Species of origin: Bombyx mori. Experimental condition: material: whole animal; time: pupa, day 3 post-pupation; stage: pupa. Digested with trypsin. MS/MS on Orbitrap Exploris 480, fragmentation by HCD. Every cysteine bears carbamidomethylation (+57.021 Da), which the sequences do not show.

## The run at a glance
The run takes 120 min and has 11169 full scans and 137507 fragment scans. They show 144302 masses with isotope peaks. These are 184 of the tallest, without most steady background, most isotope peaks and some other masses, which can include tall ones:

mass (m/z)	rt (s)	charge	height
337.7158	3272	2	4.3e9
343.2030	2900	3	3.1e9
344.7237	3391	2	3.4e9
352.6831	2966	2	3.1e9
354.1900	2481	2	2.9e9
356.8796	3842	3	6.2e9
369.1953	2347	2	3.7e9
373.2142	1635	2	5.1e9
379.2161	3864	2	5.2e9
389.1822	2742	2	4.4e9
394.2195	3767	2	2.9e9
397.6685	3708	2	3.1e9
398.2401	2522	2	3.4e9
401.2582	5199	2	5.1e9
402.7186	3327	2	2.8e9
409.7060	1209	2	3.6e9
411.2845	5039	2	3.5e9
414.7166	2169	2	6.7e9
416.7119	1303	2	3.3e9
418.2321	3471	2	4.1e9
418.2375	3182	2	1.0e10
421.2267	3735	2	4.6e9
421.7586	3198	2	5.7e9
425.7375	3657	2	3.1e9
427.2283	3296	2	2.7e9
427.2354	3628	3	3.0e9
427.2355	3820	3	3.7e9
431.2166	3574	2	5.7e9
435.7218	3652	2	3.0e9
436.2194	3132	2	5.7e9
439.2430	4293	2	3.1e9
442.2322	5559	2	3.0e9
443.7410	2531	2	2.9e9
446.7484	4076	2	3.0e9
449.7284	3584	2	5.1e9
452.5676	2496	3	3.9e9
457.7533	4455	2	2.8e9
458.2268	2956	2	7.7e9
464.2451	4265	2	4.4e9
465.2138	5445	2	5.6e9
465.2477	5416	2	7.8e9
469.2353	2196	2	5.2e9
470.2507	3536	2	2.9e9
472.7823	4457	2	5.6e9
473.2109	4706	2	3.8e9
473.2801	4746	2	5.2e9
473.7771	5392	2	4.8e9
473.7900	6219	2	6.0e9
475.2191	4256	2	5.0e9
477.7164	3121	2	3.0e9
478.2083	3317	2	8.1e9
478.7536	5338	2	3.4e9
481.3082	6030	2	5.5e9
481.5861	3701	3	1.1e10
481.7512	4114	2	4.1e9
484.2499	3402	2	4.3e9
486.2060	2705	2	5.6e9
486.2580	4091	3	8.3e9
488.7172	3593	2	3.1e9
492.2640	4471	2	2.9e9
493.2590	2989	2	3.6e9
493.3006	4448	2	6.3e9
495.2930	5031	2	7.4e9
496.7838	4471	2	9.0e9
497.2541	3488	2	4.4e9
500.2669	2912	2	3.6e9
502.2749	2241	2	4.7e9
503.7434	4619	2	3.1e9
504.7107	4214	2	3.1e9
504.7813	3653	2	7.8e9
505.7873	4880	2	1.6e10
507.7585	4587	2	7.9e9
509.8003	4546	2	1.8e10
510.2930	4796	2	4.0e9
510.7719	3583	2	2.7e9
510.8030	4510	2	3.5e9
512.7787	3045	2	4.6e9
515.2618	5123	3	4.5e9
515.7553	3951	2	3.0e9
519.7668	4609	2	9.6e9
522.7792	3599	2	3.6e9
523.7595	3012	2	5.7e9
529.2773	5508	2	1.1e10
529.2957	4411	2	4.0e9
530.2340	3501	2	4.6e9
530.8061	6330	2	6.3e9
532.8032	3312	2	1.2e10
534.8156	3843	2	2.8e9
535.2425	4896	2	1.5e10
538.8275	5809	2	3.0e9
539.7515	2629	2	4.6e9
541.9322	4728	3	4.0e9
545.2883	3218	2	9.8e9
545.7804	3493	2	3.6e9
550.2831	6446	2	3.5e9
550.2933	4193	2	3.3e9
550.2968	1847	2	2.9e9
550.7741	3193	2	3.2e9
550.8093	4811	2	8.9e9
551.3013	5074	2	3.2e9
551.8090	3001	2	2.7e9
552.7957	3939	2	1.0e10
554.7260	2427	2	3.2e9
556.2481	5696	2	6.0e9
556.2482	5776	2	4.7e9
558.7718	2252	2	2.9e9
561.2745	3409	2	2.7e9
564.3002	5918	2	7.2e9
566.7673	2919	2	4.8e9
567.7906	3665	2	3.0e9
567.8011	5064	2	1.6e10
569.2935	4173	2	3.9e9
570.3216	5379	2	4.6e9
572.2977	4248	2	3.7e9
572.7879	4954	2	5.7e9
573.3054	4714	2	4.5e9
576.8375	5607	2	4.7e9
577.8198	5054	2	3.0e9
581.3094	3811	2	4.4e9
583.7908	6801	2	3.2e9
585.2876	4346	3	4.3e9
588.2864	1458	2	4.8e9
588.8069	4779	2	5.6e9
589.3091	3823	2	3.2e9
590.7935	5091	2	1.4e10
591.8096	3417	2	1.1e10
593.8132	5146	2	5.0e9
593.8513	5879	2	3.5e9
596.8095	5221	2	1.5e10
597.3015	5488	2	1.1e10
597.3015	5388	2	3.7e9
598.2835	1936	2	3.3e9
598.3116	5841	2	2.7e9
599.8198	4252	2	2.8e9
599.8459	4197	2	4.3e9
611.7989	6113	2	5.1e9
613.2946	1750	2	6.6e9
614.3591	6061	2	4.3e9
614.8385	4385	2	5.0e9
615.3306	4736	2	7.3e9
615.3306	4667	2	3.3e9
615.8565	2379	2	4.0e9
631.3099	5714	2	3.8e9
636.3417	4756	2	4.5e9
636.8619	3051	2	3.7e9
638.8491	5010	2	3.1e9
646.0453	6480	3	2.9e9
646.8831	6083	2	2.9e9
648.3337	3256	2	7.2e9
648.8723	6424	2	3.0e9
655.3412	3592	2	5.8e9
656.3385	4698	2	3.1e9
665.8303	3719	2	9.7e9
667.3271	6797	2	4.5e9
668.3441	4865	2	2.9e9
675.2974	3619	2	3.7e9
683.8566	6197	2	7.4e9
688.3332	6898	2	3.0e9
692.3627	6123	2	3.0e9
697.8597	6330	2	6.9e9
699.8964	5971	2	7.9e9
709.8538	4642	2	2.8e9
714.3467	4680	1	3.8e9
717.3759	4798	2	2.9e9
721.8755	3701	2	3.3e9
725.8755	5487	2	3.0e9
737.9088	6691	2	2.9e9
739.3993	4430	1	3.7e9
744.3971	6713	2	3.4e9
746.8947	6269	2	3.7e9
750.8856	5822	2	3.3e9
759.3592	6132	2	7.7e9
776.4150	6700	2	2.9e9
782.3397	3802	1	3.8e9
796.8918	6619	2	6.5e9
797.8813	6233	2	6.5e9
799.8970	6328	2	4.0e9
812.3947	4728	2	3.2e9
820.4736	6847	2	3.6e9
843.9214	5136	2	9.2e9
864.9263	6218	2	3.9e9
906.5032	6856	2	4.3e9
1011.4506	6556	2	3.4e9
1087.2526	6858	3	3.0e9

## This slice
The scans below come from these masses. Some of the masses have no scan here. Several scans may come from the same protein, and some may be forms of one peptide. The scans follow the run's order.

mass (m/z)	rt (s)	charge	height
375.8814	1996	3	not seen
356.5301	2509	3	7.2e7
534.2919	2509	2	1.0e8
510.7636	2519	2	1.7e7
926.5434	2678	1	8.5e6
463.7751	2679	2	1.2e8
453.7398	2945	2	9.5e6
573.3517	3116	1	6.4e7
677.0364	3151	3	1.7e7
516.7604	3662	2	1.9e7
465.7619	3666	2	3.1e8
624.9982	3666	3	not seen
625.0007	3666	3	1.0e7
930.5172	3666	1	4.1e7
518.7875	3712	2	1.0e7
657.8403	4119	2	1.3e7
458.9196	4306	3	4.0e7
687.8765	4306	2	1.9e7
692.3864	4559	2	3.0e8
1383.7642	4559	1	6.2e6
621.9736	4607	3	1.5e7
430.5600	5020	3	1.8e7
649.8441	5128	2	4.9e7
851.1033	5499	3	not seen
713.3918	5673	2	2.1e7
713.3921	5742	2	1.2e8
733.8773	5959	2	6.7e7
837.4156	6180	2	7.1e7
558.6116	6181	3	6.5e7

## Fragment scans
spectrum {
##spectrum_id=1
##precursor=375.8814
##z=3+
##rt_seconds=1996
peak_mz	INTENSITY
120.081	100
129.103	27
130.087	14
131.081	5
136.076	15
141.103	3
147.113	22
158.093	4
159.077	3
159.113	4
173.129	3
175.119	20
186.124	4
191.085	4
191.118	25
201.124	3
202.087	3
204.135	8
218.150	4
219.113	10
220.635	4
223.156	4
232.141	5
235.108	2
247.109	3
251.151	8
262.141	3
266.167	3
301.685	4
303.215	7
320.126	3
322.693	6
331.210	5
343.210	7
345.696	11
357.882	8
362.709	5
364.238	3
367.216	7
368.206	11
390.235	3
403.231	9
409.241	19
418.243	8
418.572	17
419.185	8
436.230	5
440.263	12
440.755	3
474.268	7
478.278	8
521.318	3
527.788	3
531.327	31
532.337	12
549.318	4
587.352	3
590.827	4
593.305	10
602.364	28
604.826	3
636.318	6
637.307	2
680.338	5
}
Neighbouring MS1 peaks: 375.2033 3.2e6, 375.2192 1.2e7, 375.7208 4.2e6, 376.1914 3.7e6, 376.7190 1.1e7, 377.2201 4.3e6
Peak annotations: 158.09: y1-NH3, 175.12: y1, 220.64: y4²⁺, 223.16: a2, 251.15: b2, 343.21: y3, 436.23: b4, 440.26: y4, 521.32: a5, 549.32: b5
Putative peptide: HLNALHPPAR - very likely

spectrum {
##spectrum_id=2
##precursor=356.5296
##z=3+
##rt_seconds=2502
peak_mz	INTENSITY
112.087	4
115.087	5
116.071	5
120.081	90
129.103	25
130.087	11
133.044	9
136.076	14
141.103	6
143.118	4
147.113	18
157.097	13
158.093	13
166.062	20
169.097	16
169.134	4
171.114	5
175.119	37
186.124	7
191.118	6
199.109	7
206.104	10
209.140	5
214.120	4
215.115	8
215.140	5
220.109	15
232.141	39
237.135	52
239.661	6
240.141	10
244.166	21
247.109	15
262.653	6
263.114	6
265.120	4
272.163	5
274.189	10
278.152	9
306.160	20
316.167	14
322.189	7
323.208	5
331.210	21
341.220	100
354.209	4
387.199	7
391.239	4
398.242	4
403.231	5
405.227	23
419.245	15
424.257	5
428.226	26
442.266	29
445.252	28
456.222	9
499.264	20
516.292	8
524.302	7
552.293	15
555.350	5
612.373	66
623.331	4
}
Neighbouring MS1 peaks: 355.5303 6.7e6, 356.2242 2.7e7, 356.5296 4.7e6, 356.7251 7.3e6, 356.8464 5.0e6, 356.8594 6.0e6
Peak annotations: 112.09: imm(R-NH3), 120.08: imm(F), 158.09: y1-NH3, 175.12: y1, 209.14: a2, 215.12: y2-NH3, 232.14: y2, 237.14: b2, 316.17: internal-PAF, 331.21: y3, 405.23: b4, 428.23: y4-NH3, 445.25: y4, 499.26: y5-NH3, 516.29: y5, 524.30: a5, 552.29: b5, 623.33: b6
Putative peptide: VHPAFANVGR - near certain

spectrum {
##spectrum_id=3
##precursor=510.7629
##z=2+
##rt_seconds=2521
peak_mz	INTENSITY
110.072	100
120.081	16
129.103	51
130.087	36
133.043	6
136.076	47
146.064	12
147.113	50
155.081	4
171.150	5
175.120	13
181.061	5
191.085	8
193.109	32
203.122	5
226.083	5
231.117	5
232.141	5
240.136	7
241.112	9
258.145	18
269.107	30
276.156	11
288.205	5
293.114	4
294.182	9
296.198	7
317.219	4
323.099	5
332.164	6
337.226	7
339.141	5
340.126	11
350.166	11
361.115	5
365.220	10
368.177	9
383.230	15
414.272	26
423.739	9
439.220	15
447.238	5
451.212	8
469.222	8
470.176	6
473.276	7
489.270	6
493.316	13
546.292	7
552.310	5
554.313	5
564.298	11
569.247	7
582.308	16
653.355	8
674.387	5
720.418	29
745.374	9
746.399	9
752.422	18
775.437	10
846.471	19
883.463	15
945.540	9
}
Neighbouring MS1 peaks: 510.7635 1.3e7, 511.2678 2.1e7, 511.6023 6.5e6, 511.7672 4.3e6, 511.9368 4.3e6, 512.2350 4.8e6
Peak annotations: 110.07: imm(H), 129.10: y1-H2O, 130.09: y1-NH3, 136.08: imm(Y), 147.11: y1, 203.12: internal-MV-CO, 231.12: internal-MV, 241.11: a2, 258.15: y2-H2O, 269.11: b2, 276.16: y2, 293.11: internal-YE, 332.16: internal-MVT, 350.17: b3-H2O, 368.18: b3, 439.22: y3, 451.21: b4-H2O, 469.22: b4, 552.31: y4, 554.31: a5, 564.30: b5-H2O, 582.31: b5, 653.36: y5, 745.37: b6, 752.42: y6, 883.46: y7
Putative peptide: HMVTLYEK - near certain

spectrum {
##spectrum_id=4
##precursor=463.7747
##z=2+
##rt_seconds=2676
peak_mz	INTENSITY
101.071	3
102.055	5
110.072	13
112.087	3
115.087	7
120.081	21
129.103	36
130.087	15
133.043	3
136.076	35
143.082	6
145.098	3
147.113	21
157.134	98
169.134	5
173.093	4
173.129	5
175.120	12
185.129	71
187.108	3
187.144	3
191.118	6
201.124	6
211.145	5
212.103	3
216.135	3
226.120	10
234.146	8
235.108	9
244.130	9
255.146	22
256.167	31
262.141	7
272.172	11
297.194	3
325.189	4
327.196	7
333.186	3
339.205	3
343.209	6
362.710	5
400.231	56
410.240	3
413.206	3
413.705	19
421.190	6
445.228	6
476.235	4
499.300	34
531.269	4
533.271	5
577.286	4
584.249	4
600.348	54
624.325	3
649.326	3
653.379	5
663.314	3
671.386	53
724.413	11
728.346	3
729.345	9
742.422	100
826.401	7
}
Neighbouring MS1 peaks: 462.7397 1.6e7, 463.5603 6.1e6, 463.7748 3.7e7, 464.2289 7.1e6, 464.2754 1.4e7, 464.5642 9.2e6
Peak annotations: 112.09: imm(R-NH3), 115.09: internal-AA-CO, 143.08: internal-AA, 145.10: internal-AT-CO, 157.13: a2, 173.09: internal-AT, 173.13: internal-TV-CO, 175.12: y1, 185.13: b2, 201.12: internal-TV, 226.12: internal-GAP, 244.13: internal-AAT, 255.15: y2-NH3, 256.17: b3, 272.17: y2, 325.19: internal-VGAP, 343.21: y3, 362.71: y8-H2O²⁺, 400.23: y4, 410.24: b5-H2O, 499.30: y5, 600.35: y6, 653.38: y7-H2O, 671.39: y7, 724.41: y8-H2O, 742.42: y8
Putative peptide: ALAATVGAPR - near certain

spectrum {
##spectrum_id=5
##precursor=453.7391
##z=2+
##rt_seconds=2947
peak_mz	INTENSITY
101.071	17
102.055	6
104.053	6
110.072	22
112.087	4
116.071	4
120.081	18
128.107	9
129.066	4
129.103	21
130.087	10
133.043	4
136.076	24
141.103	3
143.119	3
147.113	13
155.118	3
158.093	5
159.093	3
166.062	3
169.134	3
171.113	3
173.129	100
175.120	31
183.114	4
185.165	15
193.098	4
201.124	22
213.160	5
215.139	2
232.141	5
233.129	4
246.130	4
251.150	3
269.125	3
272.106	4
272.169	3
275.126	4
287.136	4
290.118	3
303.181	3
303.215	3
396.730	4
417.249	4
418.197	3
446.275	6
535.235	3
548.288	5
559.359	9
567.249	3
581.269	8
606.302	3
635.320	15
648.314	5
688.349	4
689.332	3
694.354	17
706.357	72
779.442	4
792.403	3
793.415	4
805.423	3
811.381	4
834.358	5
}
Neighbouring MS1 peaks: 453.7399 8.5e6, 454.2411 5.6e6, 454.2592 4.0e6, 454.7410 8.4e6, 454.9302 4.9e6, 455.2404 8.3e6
Peak annotations: 102.06: imm(E), 104.05: imm(M), 112.09: imm(R-NH3), 143.12: internal-VA-CO, 158.09: y1-NH3, 171.11: internal-VA, 173.13: a2, 175.12: y1, 183.11: b2-H2O, 201.12: b2, 272.11: internal-ASM-H2O, 287.14: y2-NH3, 290.12: internal-ASM, 417.25: y3, 548.29: y4, 635.32: y5, 688.35: y6-H2O, 689.33: y6-NH3, 706.36: y6, 805.42: y7
Putative peptide: TVASMIER - near certain

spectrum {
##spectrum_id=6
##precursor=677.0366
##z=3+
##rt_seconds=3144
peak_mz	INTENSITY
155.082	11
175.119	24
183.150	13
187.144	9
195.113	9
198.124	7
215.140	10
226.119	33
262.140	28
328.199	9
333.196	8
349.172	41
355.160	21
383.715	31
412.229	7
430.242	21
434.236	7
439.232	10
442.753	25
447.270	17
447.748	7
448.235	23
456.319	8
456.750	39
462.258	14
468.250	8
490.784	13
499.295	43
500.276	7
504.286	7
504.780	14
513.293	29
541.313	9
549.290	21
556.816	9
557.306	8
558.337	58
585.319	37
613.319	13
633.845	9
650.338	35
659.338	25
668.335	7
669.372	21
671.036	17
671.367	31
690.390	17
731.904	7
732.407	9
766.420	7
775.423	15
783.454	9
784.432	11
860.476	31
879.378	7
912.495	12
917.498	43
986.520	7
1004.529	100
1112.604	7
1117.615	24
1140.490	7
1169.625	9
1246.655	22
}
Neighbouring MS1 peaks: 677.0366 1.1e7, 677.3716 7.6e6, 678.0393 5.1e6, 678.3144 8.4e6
Peak annotations: 155.08: internal-GP, 187.14: internal-IT-CO, 198.12: internal-PQ-CO, 215.14: internal-IT, 226.12: internal-PQ, 262.14: y2, 328.20: b6²⁺, 349.17: y3, 355.16: internal-PQE, 383.72: b7-NH3²⁺, 412.23: b4-H2O, 430.24: b4, 447.75: b8-H2O²⁺, 448.24: b8-NH3²⁺, 456.75: b8²⁺, 462.26: y4, 468.25: internal-PQEI, 504.29: b9-H2O²⁺, 504.78: b9-NH3²⁺, 513.29: b9²⁺, 541.31: b5-NH3, 549.29: y5, 558.34: b5, 585.32: b11²⁺, 633.85: b12²⁺, 650.34: y6, 671.04: parent-H2O³⁺, 671.37: parent-NH3³⁺, 690.39: b13²⁺, 731.90: b14-H2O²⁺, 732.41: b14-H2O²⁺ M+1, 766.42: b7-NH3, 775.42: b15-H2O²⁺, 783.45: b7, 784.43: b15²⁺, 860.48: y8, 912.50: b8, 917.50: y9, 986.52: y10-H2O, 1004.53: y10, 1112.60: b10, 1117.62: y11, 1169.63: b11, 1246.66: y12
Putative peptide: RTATKPQEISGPITSLSDK - near certain

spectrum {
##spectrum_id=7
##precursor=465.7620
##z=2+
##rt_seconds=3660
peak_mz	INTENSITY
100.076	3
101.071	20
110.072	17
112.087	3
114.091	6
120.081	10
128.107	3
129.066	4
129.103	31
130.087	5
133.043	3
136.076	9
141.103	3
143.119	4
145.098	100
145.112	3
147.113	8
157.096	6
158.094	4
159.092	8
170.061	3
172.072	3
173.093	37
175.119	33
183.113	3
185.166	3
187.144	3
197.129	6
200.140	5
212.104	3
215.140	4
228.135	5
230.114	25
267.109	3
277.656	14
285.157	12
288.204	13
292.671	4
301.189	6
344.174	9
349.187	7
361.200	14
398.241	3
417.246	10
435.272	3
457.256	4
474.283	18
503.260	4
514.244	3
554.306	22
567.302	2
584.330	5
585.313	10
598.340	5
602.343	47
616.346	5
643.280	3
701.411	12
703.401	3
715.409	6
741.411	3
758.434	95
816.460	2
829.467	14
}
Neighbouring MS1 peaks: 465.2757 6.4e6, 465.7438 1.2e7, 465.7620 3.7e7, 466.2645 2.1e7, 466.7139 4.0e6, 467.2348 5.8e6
Peak annotations: 101.07: imm(Q), 112.09: imm(R-NH3), 129.07: internal-AG, 129.10: internal-GV-CO, 145.10: a2, 157.10: internal-GV, 158.09: y1-NH3, 159.09: imm(W), 173.09: b2, 175.12: y1, 200.14: internal-VQ-CO, 212.10: b3-H2O, 228.14: internal-VQ, 230.11: b3, 285.16: internal-GVQ, 344.17: y2-NH3, 361.20: y2, 398.24: internal-GVQI, 474.28: y3, 584.33: y4-H2O, 585.31: y4-NH3, 602.34: y4, 701.41: y5, 741.41: y6-NH3, 758.43: y6, 829.47: y7
Putative peptide: TAGVQIWR - near certain

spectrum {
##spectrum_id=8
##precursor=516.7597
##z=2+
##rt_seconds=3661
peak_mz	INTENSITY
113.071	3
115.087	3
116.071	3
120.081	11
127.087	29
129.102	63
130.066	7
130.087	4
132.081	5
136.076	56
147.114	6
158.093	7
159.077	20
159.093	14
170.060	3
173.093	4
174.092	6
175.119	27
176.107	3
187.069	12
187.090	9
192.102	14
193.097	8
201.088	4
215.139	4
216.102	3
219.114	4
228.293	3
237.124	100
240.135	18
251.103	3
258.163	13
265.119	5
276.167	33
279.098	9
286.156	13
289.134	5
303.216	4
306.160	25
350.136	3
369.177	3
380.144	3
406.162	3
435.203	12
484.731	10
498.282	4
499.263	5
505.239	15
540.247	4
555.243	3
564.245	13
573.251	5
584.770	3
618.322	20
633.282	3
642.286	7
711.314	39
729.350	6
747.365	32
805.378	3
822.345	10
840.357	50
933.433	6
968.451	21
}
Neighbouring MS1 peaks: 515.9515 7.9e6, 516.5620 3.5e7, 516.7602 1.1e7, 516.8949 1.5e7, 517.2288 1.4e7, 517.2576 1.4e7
Peak annotations: 158.09: y1-NH3, 159.09: imm(W), 175.12: y1, 258.16: a2, 276.17: y2, 286.16: b2, 505.24: y5, 618.32: y6, 729.35: y7-H2O, 747.37: y7
Putative peptide: VWELGGDTR - near certain
Another precursor seems to contribute: TYDAEKEFEEMR [z=3] - 265.12: b2, 306.16: y2, 380.14: b3, 435.20: y3, 564.25: y4, 711.31: y5, 840.36: y6, 968.45: y7

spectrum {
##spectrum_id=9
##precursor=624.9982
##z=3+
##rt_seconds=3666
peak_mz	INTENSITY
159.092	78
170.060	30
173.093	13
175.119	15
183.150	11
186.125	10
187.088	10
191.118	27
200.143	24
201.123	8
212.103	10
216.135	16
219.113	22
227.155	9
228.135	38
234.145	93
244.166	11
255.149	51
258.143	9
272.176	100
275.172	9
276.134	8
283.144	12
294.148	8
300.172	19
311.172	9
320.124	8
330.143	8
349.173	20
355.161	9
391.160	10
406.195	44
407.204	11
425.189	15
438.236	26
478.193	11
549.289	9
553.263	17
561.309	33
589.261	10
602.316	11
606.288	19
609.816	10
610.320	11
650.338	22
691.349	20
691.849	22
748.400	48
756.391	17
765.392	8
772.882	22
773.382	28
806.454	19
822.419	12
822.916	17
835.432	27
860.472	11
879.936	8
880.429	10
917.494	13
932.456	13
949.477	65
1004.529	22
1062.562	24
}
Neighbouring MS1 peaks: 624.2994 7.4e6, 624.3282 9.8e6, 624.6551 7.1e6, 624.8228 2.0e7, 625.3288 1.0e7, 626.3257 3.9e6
Against scan 6, this peptide measures about 156.12 Da lighter. The peaks in common include that scan's y3, y5, y6, y8, y9 and y10. Shifted by that mass: that scan's b8 to 756.39 (b7 here).
Peak annotations: 173.09: b2, 349.17: y3, 549.29: y5, 610.32: b6-NH3, 650.34: y6, 756.39: b7, 860.47: y8, 917.49: y9, 1004.53: y10
Putative peptide: TATKPQEISGPITSLSDK - very likely
Another precursor seems to contribute: WLNSPNVYQK [z=2] - 275.17: y2, 300.17: b2, 438.24: y3, 748.40: y6, 835.43: y7, 949.48: y8, 1062.56: y9

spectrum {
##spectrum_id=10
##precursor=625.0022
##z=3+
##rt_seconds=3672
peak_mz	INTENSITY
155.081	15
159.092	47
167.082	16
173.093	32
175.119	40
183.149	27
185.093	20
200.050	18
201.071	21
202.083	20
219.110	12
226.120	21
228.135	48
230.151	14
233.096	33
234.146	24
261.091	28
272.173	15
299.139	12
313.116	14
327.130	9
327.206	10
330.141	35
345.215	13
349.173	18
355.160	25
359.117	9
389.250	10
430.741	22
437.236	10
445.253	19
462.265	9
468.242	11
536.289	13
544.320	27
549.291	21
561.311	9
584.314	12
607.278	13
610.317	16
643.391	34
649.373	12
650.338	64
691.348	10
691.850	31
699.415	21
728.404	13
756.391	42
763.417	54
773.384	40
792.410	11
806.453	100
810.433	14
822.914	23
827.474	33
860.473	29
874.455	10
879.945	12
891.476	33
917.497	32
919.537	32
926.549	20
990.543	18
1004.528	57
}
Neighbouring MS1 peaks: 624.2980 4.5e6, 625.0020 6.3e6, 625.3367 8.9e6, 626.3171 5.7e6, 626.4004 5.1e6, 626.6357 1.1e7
The same precursor as scan 9 and at about the same time. The peaks in common include scan 9's b2, b7, y3, y5, y6, y8, y9 and y10.
Peak annotations: 155.08: b2-H2O, 173.09: b2, 327.21: internal-TKP, 349.17: y3, 355.16: internal-PQE, 430.74: y8²⁺, 549.29: y5, 610.32: b6-NH3, 650.34: y6, 756.39: b7, 763.42: y7, 860.47: y8, 917.50: y9, 1004.53: y10
Putative peptide: TATKPQEISGPITSLSDK - near certain
Another precursor seems to contribute: EMVQNLM[Oxidation]TIR [z=2] - 175.12: y1, 261.09: b2, 389.25: y3, 536.29: y4, 649.37: y5, 891.48: y7, 990.54: y8

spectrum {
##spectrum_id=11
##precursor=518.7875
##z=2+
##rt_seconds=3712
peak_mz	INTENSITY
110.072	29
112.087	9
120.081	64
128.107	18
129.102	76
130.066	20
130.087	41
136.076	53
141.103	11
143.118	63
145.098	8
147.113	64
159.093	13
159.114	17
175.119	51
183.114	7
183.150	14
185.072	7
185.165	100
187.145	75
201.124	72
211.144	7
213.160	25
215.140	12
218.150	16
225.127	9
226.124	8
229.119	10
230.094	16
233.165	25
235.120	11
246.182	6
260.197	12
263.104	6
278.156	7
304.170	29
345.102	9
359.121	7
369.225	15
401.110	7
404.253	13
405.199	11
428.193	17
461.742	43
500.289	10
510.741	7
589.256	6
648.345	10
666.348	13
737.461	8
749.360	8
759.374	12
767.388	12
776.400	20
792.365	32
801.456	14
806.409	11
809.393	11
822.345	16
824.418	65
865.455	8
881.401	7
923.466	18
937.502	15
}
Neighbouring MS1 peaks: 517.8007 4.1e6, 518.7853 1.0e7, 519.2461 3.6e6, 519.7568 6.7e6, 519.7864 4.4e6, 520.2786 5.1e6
Peak annotations: 120.08: imm(F), 129.10: y1-H2O, 130.09: y1-NH3, 147.11: y1, 185.17: a2, 201.12: y2-NH3, 213.16: b2, 218.15: y2, 404.25: y4, 500.29: b5-H2O, 666.35: y6, 806.41: y8-H2O, 824.42: y8, 937.50: y9
Putative peptide: VLGTFDSVAK - near certain

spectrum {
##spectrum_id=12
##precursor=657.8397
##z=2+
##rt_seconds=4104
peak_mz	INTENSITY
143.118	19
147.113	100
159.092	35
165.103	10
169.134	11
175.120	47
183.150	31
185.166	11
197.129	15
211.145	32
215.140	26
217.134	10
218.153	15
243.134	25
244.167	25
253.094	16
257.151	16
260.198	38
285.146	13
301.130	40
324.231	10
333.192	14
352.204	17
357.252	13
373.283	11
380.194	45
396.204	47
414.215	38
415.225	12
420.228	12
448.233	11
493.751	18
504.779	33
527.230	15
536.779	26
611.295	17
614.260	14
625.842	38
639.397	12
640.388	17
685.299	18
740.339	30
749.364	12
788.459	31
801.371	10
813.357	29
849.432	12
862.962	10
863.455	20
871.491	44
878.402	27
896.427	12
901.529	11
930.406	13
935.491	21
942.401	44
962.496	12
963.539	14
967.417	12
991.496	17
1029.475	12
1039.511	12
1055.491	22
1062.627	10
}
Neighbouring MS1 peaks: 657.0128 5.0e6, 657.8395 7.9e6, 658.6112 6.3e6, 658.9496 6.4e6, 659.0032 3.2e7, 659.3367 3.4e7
Peak annotations: 147.11: y1, 215.14: a2, 243.13: b2, 260.20: y2, 373.28: y3, 380.19: b3, 504.78: y9-CH4SO²⁺, 527.23: b4, 536.78: y9²⁺, 614.26: b5, 625.84: parent-CH4SO²⁺, 685.30: b6, 749.36: b7-CH4SO, 788.46: y7, 813.36: b7, 871.49: y8-CH4SO, 878.40: b8-CH4SO, 935.49: y8, 942.40: b8, 1055.49: b9
Putative peptide: [Acetyl]-SLHM[Oxidation]SAQELLK - near certain
Another precursor seems to contribute: LECATEGDDSGVEYSWR [z=3] - 175.12: y1, 448.23: y3, 611.30: y4, 740.34: y5, 896.43: y7

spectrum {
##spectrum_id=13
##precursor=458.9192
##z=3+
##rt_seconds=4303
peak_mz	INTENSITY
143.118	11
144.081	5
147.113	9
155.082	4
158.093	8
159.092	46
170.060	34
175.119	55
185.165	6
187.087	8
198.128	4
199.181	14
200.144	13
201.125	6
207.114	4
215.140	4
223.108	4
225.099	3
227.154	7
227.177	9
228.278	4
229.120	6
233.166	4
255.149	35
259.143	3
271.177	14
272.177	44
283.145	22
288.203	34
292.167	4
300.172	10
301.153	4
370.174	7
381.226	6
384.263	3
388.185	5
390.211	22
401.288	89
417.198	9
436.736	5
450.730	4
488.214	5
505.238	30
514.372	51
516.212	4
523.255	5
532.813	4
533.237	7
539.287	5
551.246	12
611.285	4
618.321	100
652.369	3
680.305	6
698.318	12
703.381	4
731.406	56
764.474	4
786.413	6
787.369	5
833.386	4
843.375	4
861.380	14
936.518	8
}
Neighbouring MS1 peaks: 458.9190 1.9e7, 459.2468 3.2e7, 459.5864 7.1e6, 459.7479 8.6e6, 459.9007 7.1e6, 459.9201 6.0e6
Peak annotations: 158.09: y1-NH3, 175.12: y1, 271.18: y2-NH3, 283.15: a2, 288.20: y2, 301.15: internal-KGD, 384.26: y3-NH3, 388.19: internal-KGDS, 401.29: y3, 514.37: y4, 532.81: y9²⁺, 611.29: b5, 680.31: b6-H2O, 698.32: b6, 764.47: y6, 833.39: a7, 843.38: b7-H2O, 861.38: b7, 936.52: y8
Putative peptide: FYKGDSYIILR - near certain
Another precursor seems to contribute: WLLDNTR [z=2] - 300.17: b2, 390.21: y3, 505.24: y4, 618.32: y5, 731.41: y6

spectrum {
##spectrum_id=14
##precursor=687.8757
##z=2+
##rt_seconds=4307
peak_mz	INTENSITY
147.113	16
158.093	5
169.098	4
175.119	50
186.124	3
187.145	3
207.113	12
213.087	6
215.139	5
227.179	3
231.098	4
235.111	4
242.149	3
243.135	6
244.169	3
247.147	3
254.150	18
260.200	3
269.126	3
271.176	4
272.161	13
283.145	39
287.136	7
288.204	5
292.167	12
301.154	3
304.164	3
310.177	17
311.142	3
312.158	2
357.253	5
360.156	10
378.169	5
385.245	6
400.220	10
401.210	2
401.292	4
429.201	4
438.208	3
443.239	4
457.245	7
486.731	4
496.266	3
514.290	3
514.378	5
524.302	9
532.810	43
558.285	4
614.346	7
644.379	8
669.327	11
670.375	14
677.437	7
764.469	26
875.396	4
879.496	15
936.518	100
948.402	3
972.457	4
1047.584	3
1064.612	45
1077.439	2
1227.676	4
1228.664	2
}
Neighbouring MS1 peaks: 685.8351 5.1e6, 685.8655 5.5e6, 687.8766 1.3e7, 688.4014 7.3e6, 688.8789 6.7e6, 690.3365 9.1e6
The same neutral mass as scan 13, at another charge and at about the same time. Recurring here: that scan's y1, y2, y3, y4, y6, y8 and y9²⁺.
Peak annotations: 158.09: y1-NH3, 175.12: y1, 186.12: internal-KG, 271.18: y2-NH3, 283.15: a2, 288.20: y2, 292.17: internal-YK, 301.15: internal-KGD, 311.14: b2, 401.29: y3, 514.38: y4, 524.30: y9-NH3²⁺, 532.81: y9²⁺, 614.35: y10²⁺, 677.44: y5, 764.47: y6, 879.50: y7, 936.52: y8, 1047.58: y9-NH3, 1064.61: y9, 1227.68: y10
Putative peptide: FYKGDSYIILR - near certain

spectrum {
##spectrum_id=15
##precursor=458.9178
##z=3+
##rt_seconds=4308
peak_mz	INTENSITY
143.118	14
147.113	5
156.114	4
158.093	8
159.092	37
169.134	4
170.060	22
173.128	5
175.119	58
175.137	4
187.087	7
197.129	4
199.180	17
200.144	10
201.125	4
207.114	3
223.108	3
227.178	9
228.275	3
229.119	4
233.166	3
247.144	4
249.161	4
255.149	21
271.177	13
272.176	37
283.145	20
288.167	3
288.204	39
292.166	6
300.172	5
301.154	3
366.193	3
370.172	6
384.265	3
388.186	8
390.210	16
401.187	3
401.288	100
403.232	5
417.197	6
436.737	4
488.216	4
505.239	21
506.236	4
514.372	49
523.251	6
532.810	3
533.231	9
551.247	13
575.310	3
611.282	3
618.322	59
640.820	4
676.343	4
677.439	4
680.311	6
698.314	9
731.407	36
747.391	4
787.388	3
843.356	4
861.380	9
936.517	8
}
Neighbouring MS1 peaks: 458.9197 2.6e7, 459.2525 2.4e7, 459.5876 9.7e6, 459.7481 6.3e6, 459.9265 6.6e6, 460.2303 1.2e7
Same precursor as scan 13 and at about the same time. Recurring here: that scan's b6, b7, y1, y2, y3, y4, y8 and y9²⁺.
Peak annotations: 158.09: y1-NH3, 175.12: y1, 199.18: internal-II-CO, 227.18: internal-II, 271.18: y2-NH3, 283.15: a2, 288.20: y2, 292.17: internal-YK, 384.27: y3-NH3, 388.19: internal-KGDS, 401.29: y3, 514.37: y4, 532.81: y9²⁺, 611.28: b5, 677.44: y5, 680.31: b6-H2O, 698.31: b6, 861.38: b7, 936.52: y8
Putative peptide: FYKGDSYIILR - near certain
Another precursor seems to contribute: WLLDNTR [z=2] - 300.17: b2, 390.21: y3, 505.24: y4, 618.32: y5, 731.41: y6

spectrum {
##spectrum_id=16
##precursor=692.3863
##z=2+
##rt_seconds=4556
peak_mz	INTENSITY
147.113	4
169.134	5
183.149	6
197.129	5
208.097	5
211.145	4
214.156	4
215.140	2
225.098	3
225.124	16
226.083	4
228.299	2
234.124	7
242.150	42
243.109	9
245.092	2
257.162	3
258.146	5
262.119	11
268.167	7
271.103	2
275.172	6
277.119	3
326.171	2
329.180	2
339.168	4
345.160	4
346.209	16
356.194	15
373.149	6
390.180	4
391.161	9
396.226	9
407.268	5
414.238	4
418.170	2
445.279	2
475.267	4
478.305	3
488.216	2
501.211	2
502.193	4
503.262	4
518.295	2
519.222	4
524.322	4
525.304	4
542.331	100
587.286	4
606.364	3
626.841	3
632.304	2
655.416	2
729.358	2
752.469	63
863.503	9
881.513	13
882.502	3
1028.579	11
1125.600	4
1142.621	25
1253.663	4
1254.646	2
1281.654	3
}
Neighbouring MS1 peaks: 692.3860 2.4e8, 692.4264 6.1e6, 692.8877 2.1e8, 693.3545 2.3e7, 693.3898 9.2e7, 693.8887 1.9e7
Peak annotations: 147.11: y1, 169.13: internal-PV-CO, 183.15: internal-PI-CO, 197.13: internal-PV, 211.15: internal-PI, 214.16: a2, 225.12: b2-NH3, 234.12: internal-NF-CO, 242.15: b2, 243.11: internal-QN, 257.16: y2-H2O, 258.15: y2-NH3, 262.12: internal-NF, 268.17: internal-PVA, 275.17: y2, 277.12: internal-FE, 329.18: y3-NH3, 339.17: b3-NH3, 346.21: y3, 356.19: b3, 373.15: internal-NFE-H2O, 390.18: internal-QNF, 391.16: internal-NFE, 396.23: internal-PVAQ, 407.27: internal-PIPV, 445.28: y4, 475.27: a4, 478.31: internal-PIPVA, 488.22: internal-NFEP, 503.26: b4, 519.22: internal-QNFE, 525.30: y5-NH3, 542.33: y5, 606.36: internal-PIPVAQ, 626.84: y11-H2O²⁺, 632.30: b5, 655.42: y6, 729.36: b6, 752.47: y7, 863.50: y8-H2O, 881.51: y8, 1028.58: y9, 1125.60: y10-NH3, 1142.62: y10, 1253.66: y11-NH3
Putative peptide: IQNFEPIPVAQK - near certain

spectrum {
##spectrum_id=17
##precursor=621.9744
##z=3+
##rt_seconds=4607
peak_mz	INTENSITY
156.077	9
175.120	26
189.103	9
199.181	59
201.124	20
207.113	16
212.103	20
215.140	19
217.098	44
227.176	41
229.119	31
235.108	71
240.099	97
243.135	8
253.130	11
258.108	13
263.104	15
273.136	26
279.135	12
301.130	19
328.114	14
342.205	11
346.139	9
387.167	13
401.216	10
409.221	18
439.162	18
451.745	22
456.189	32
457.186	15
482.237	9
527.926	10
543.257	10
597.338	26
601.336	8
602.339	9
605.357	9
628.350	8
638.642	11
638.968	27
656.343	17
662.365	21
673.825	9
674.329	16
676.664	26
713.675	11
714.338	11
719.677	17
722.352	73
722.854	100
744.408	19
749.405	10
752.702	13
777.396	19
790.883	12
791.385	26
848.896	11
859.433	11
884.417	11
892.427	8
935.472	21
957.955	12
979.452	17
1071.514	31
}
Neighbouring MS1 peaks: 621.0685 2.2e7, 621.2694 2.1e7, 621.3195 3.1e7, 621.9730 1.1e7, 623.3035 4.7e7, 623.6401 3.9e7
Peak annotations: 175.12: y1, 273.14: a2, 301.13: b2, 401.22: y3, 543.26: b4, 597.34: y5, 628.35: a5, 656.34: b5, 744.41: y6, 859.43: y7, 1071.51: y9
Putative peptide: HYIELHPDDFPVPER - very likely

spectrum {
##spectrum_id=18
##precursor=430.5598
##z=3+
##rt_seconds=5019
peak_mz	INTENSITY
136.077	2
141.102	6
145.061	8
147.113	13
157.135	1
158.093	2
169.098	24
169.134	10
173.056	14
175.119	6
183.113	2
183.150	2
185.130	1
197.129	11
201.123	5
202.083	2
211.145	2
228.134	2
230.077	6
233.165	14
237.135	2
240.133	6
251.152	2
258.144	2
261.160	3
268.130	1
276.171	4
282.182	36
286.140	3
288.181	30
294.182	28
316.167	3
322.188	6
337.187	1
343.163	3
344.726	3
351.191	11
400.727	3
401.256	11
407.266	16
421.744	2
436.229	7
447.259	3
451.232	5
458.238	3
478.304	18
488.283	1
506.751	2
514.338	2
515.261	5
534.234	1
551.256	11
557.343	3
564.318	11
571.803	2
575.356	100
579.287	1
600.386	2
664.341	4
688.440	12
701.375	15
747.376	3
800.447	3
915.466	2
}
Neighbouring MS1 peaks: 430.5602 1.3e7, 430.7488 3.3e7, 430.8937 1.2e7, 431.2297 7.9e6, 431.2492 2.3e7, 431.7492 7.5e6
Peak annotations: 158.09: y1-NH3, 175.12: y1, 233.17: a2, 261.16: b2, 322.19: y2, 351.19: y5²⁺, 400.73: y6²⁺, 451.23: y3, 458.24: y7²⁺, 506.75: y8-NH3²⁺, 515.26: y8²⁺, 564.32: y4, 571.80: y9²⁺, 701.38: y5, 800.45: y6, 915.47: y7
Putative peptide: FLNDVHLEFR - near certain

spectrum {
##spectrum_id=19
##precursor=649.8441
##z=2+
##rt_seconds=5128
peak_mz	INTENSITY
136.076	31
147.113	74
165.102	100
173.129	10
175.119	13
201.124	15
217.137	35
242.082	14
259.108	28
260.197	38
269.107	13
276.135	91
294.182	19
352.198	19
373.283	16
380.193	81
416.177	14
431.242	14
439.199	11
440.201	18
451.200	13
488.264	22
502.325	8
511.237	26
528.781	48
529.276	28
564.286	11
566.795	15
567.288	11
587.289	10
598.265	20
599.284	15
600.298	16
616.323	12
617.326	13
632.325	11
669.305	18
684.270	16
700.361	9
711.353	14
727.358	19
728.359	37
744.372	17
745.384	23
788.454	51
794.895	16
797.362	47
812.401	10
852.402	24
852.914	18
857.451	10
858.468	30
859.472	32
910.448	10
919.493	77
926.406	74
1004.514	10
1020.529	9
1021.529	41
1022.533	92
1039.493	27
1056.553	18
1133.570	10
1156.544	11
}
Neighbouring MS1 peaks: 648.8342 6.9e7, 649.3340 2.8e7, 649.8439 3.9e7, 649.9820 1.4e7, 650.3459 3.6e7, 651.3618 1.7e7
Compared with scan 12, this peptide measures about 15.99 Da lighter. Shared peaks include that scan's b3, y1, y2, y3 and y7. Shifted by that mass: scan 12's b4 to 511.24, b5 to 598.27, b6 to 669.31, b7 to 797.36, b8 to 926.41.
Peak annotations: 147.11: y1, 260.20: y2, 352.20: a3, 373.28: y3, 380.19: b3, 416.18: internal-SAQE, 502.33: y4, 511.24: b4, 528.78: y9²⁺, 598.27: b5, 669.31: b6, 788.45: y7, 797.36: b7, 919.49: y8, 926.41: b8, 1039.49: b9, 1056.55: y9
Putative peptide: [Acetyl]-SLHMSAQELLK - near certain

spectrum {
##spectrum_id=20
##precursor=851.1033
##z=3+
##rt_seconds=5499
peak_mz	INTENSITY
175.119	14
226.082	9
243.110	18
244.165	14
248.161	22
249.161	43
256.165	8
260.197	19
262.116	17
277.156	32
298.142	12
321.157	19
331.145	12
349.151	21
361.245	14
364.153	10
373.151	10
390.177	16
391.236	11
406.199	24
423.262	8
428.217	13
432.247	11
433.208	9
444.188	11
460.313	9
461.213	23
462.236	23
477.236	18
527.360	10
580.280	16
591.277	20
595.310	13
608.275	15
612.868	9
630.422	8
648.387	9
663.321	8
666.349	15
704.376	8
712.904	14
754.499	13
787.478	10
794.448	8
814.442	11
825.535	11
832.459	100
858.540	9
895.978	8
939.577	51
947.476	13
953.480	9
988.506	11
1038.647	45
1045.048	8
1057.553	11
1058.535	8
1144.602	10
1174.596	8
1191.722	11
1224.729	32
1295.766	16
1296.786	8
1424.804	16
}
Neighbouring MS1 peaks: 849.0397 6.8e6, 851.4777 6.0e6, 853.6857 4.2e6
Peak annotations: 248.16: y2, 256.17: internal-ALA, 262.12: b2, 361.25: y3, 373.15: b3-NH3, 390.18: b3, 444.19: b4-NH3, 460.31: y4, 461.21: b4, 630.42: y6, 858.54: y8, 939.58: y9-H2O, 988.51: y19²⁺, 1045.05: y20²⁺, 1144.60: y22²⁺, 1191.72: y11
Putative peptide: FNQALADYSSSSSPHVIDGIVLTK selected as M+2 - very likely

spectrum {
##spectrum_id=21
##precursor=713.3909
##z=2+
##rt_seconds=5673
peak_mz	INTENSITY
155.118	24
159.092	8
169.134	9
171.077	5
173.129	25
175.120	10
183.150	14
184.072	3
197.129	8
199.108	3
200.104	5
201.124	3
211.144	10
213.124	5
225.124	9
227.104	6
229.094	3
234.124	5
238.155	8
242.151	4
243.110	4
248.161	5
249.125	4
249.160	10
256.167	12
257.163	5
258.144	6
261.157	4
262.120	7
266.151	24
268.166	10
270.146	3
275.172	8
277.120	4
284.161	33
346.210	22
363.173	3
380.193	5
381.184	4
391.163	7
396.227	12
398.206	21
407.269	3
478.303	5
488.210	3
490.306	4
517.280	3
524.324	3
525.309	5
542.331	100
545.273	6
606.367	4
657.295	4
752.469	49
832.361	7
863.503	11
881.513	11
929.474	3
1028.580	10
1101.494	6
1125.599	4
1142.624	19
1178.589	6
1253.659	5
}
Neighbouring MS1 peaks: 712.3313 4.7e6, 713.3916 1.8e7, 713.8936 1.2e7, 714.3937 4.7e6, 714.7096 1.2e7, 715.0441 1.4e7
Relative to scan 16, this peptide measures about 42.01 Da heavier. Recurring here: that scan's y2, y3, y5, y7, y8, y9 and y10. Moved by the same mass: scan 16's b2 to 284.16, b3 to 398.21, b4 to 545.27.
Peak annotations: 169.13: internal-PV-CO, 183.15: internal-PI-CO, 197.13: internal-PV, 199.11: internal-EP-CO, 200.10: internal-AQ, 211.14: internal-PI, 227.10: internal-EP, 234.12: internal-NF-CO, 243.11: internal-QN, 249.13: internal-FE-CO, 256.17: a2, 257.16: y2-H2O, 258.14: y2-NH3, 262.12: internal-NF, 266.15: b2-H2O, 268.17: internal-PVA, 275.17: y2, 277.12: internal-FE, 284.16: b2, 346.21: y3, 380.19: b3-H2O, 391.16: internal-NFE, 396.23: internal-PVAQ, 398.21: b3, 407.27: internal-PIPV, 478.30: internal-PIPVA, 517.28: a4, 525.31: y5-NH3, 542.33: y5, 545.27: b4, 657.30: b5-NH3, 752.47: y7, 863.50: y8-H2O, 881.51: y8, 1028.58: y9, 1125.60: y10-NH3, 1142.62: y10, 1253.66: y11-NH3
Putative peptide: [Acetyl]-IQNFEPIPVAQK - very likely

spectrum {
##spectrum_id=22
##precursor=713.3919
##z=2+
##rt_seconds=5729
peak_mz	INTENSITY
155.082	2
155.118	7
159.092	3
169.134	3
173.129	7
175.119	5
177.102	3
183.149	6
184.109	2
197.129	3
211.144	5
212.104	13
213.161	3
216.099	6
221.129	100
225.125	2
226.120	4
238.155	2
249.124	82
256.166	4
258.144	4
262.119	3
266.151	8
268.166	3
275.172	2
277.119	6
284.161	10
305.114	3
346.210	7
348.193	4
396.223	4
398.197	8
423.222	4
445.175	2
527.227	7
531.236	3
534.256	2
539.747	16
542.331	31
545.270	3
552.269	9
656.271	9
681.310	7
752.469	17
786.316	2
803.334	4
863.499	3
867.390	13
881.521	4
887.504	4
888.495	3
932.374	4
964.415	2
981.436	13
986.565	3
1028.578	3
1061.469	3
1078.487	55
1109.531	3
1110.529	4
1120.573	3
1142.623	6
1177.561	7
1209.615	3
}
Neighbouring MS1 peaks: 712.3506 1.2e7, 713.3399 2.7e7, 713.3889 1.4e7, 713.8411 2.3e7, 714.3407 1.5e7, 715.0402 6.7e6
Same precursor as scan 21. The peaks in common include that scan's b2, b4, y2, y3, y5, y7, y9 and y10.
Peak annotations: 256.17: a2, 258.14: y2-NH3, 266.15: b2-H2O, 275.17: y2, 284.16: b2, 346.21: y3, 542.33: y5, 545.27: b4, 752.47: y7, 863.50: y8-H2O, 1028.58: y9, 1142.62: y10
Putative peptide: [Acetyl]-IQNFEPIPVAQK - very likely

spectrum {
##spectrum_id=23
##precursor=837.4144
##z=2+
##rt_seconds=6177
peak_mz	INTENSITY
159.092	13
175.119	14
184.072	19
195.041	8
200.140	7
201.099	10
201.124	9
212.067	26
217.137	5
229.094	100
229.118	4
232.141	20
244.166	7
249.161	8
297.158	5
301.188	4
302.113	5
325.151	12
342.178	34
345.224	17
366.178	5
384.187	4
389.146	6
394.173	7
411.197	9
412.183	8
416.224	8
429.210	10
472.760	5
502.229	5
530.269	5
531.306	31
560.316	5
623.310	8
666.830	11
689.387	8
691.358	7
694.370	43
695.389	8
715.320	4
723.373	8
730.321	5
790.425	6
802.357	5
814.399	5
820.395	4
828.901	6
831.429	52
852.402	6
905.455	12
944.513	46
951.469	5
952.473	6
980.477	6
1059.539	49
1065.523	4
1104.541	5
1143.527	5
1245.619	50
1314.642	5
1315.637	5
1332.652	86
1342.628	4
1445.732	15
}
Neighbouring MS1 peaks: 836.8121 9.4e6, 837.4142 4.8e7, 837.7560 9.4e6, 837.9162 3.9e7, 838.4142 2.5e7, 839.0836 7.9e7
Peak annotations: 159.09: imm(W), 175.12: y1, 201.10: a2, 201.12: internal-LS, 212.07: b2-NH3, 229.09: b2, 229.12: internal-DI, 232.14: y2, 302.11: internal-WD, 325.15: b3-NH3, 342.18: b3, 345.22: y3, 366.18: internal-DIH, 389.15: internal-SWD, 411.20: b4-H2O, 412.18: b4-NH3, 429.21: b4, 472.76: y7²⁺, 502.23: internal-LSWD, 530.27: y8²⁺, 531.31: y4, 623.31: y9²⁺, 666.83: y10²⁺, 694.37: y5, 723.37: y11²⁺, 730.32: b6, 814.40: y6-NH3, 828.90: parent-NH3²⁺, 831.43: y6, 944.51: y7, 1059.54: y8, 1143.53: b9, 1245.62: y9, 1314.64: y10-H2O, 1315.64: y10-NH3, 1332.65: y10, 1445.73: y11
Putative peptide: NNLSWDIHYWIGR - near certain

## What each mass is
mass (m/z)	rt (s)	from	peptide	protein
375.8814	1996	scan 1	HLNALHPPAR	Signal recognition particle receptor alpha subunit (Q0N2R5)
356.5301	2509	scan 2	VHPAFANVGR	Gelsolin-like domain-containing protein (A0A8R2HNI6)
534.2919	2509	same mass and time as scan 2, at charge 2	VHPAFANVGR	Gelsolin-like domain-containing protein (A0A8R2HNI6)
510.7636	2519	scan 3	HMVTLYEK	Signal recognition particle receptor alpha subunit (Q0N2R5)
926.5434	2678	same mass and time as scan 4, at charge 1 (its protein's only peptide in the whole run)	ALAATVGAPR	Glia maturation factor beta (Q1HPS3) (rests on one peptide)
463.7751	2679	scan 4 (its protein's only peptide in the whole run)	ALAATVGAPR	Glia maturation factor beta (Q1HPS3) (rests on one peptide)
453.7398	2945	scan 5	TVASMIER	Signal recognition particle receptor alpha subunit (Q0N2R5)
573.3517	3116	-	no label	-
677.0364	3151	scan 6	RTATKPQEISGPITSLSDK	Gelsolin-like domain-containing protein (A0A8R2HNI6)
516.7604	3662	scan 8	VWELGGDTR	Signal recognition particle receptor alpha subunit (Q0N2R5)
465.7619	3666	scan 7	TAGVQIWR	Gelsolin-like domain-containing protein (A0A8R2HNI6)
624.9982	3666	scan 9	TATKPQEISGPITSLSDK	Gelsolin-like domain-containing protein (A0A8R2HNI6)
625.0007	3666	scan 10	TATKPQEISGPITSLSDK	Gelsolin-like domain-containing protein (A0A8R2HNI6)
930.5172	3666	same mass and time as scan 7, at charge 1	TAGVQIWR	Gelsolin-like domain-containing protein (A0A8R2HNI6)
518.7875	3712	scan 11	VLGTFDSVAK	Signal recognition particle receptor alpha subunit (Q0N2R5)
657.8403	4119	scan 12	[Acetyl]-SLHM[Oxidation]SAQELLK	NADH dehydrogenase [ubiquinone] 1 subunit C2 (A0A8R2M092)
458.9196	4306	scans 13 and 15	FYKGDSYIILR	Gelsolin-like domain-containing protein (A0A8R2HNI6)
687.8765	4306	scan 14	FYKGDSYIILR	Gelsolin-like domain-containing protein (A0A8R2HNI6)
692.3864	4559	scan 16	IQNFEPIPVAQK	Gelsolin-like domain-containing protein (A0A8R2HNI6)
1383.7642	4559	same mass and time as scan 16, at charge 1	IQNFEPIPVAQK	Gelsolin-like domain-containing protein (A0A8R2HNI6)
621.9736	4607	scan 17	HYIELHPDDFPVPER	NADH dehydrogenase [ubiquinone] 1 subunit C2 (A0A8R2M092)
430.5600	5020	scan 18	FLNDVHLEFR	Signal recognition particle receptor alpha subunit (Q0N2R5)
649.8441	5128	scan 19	[Acetyl]-SLHMSAQELLK	NADH dehydrogenase [ubiquinone] 1 subunit C2 (A0A8R2M092)
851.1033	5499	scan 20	FNQALADYSSSSSPHVIDGIVLTK selected as M+2	Signal recognition particle receptor alpha subunit (Q0N2R5)
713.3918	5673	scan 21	[Acetyl]-IQNFEPIPVAQK	Gelsolin-like domain-containing protein (A0A8R2HNI6)
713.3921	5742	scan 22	[Acetyl]-IQNFEPIPVAQK	Gelsolin-like domain-containing protein (A0A8R2HNI6)
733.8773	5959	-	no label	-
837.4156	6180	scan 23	NNLSWDIHYWIGR	Gelsolin-like domain-containing protein (A0A8R2HNI6)
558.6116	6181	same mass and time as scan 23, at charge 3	NNLSWDIHYWIGR	Gelsolin-like domain-containing protein (A0A8R2HNI6)

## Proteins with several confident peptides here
- Scans 1, 3, 5, 8, 11, 18 and 20: 7 peptides of Signal recognition particle receptor alpha subunit (778512, Q0N2R5). These scans cover residues 82-91, 146-153, 224-232, 347-356, 444-453, 458-465 and 539-562 of its 610 residues.
- Scans 2, 6, 7, 9, 10, 13, 14, 15, 16, 21, 22 and 23: 7 peptides of Gelsolin-like domain-containing protein (A0A8R2HNI6). These scans cover residues 19-37, 45-74, 79-89 and 96-108 of its 401 residues.
- Scans 12, 17 and 19: 2 peptides of NADH dehydrogenase [ubiquinone] 1 subunit C2 (A0A8R2M092). These scans cover residues 2-12 and 89-103 of its 117 residues.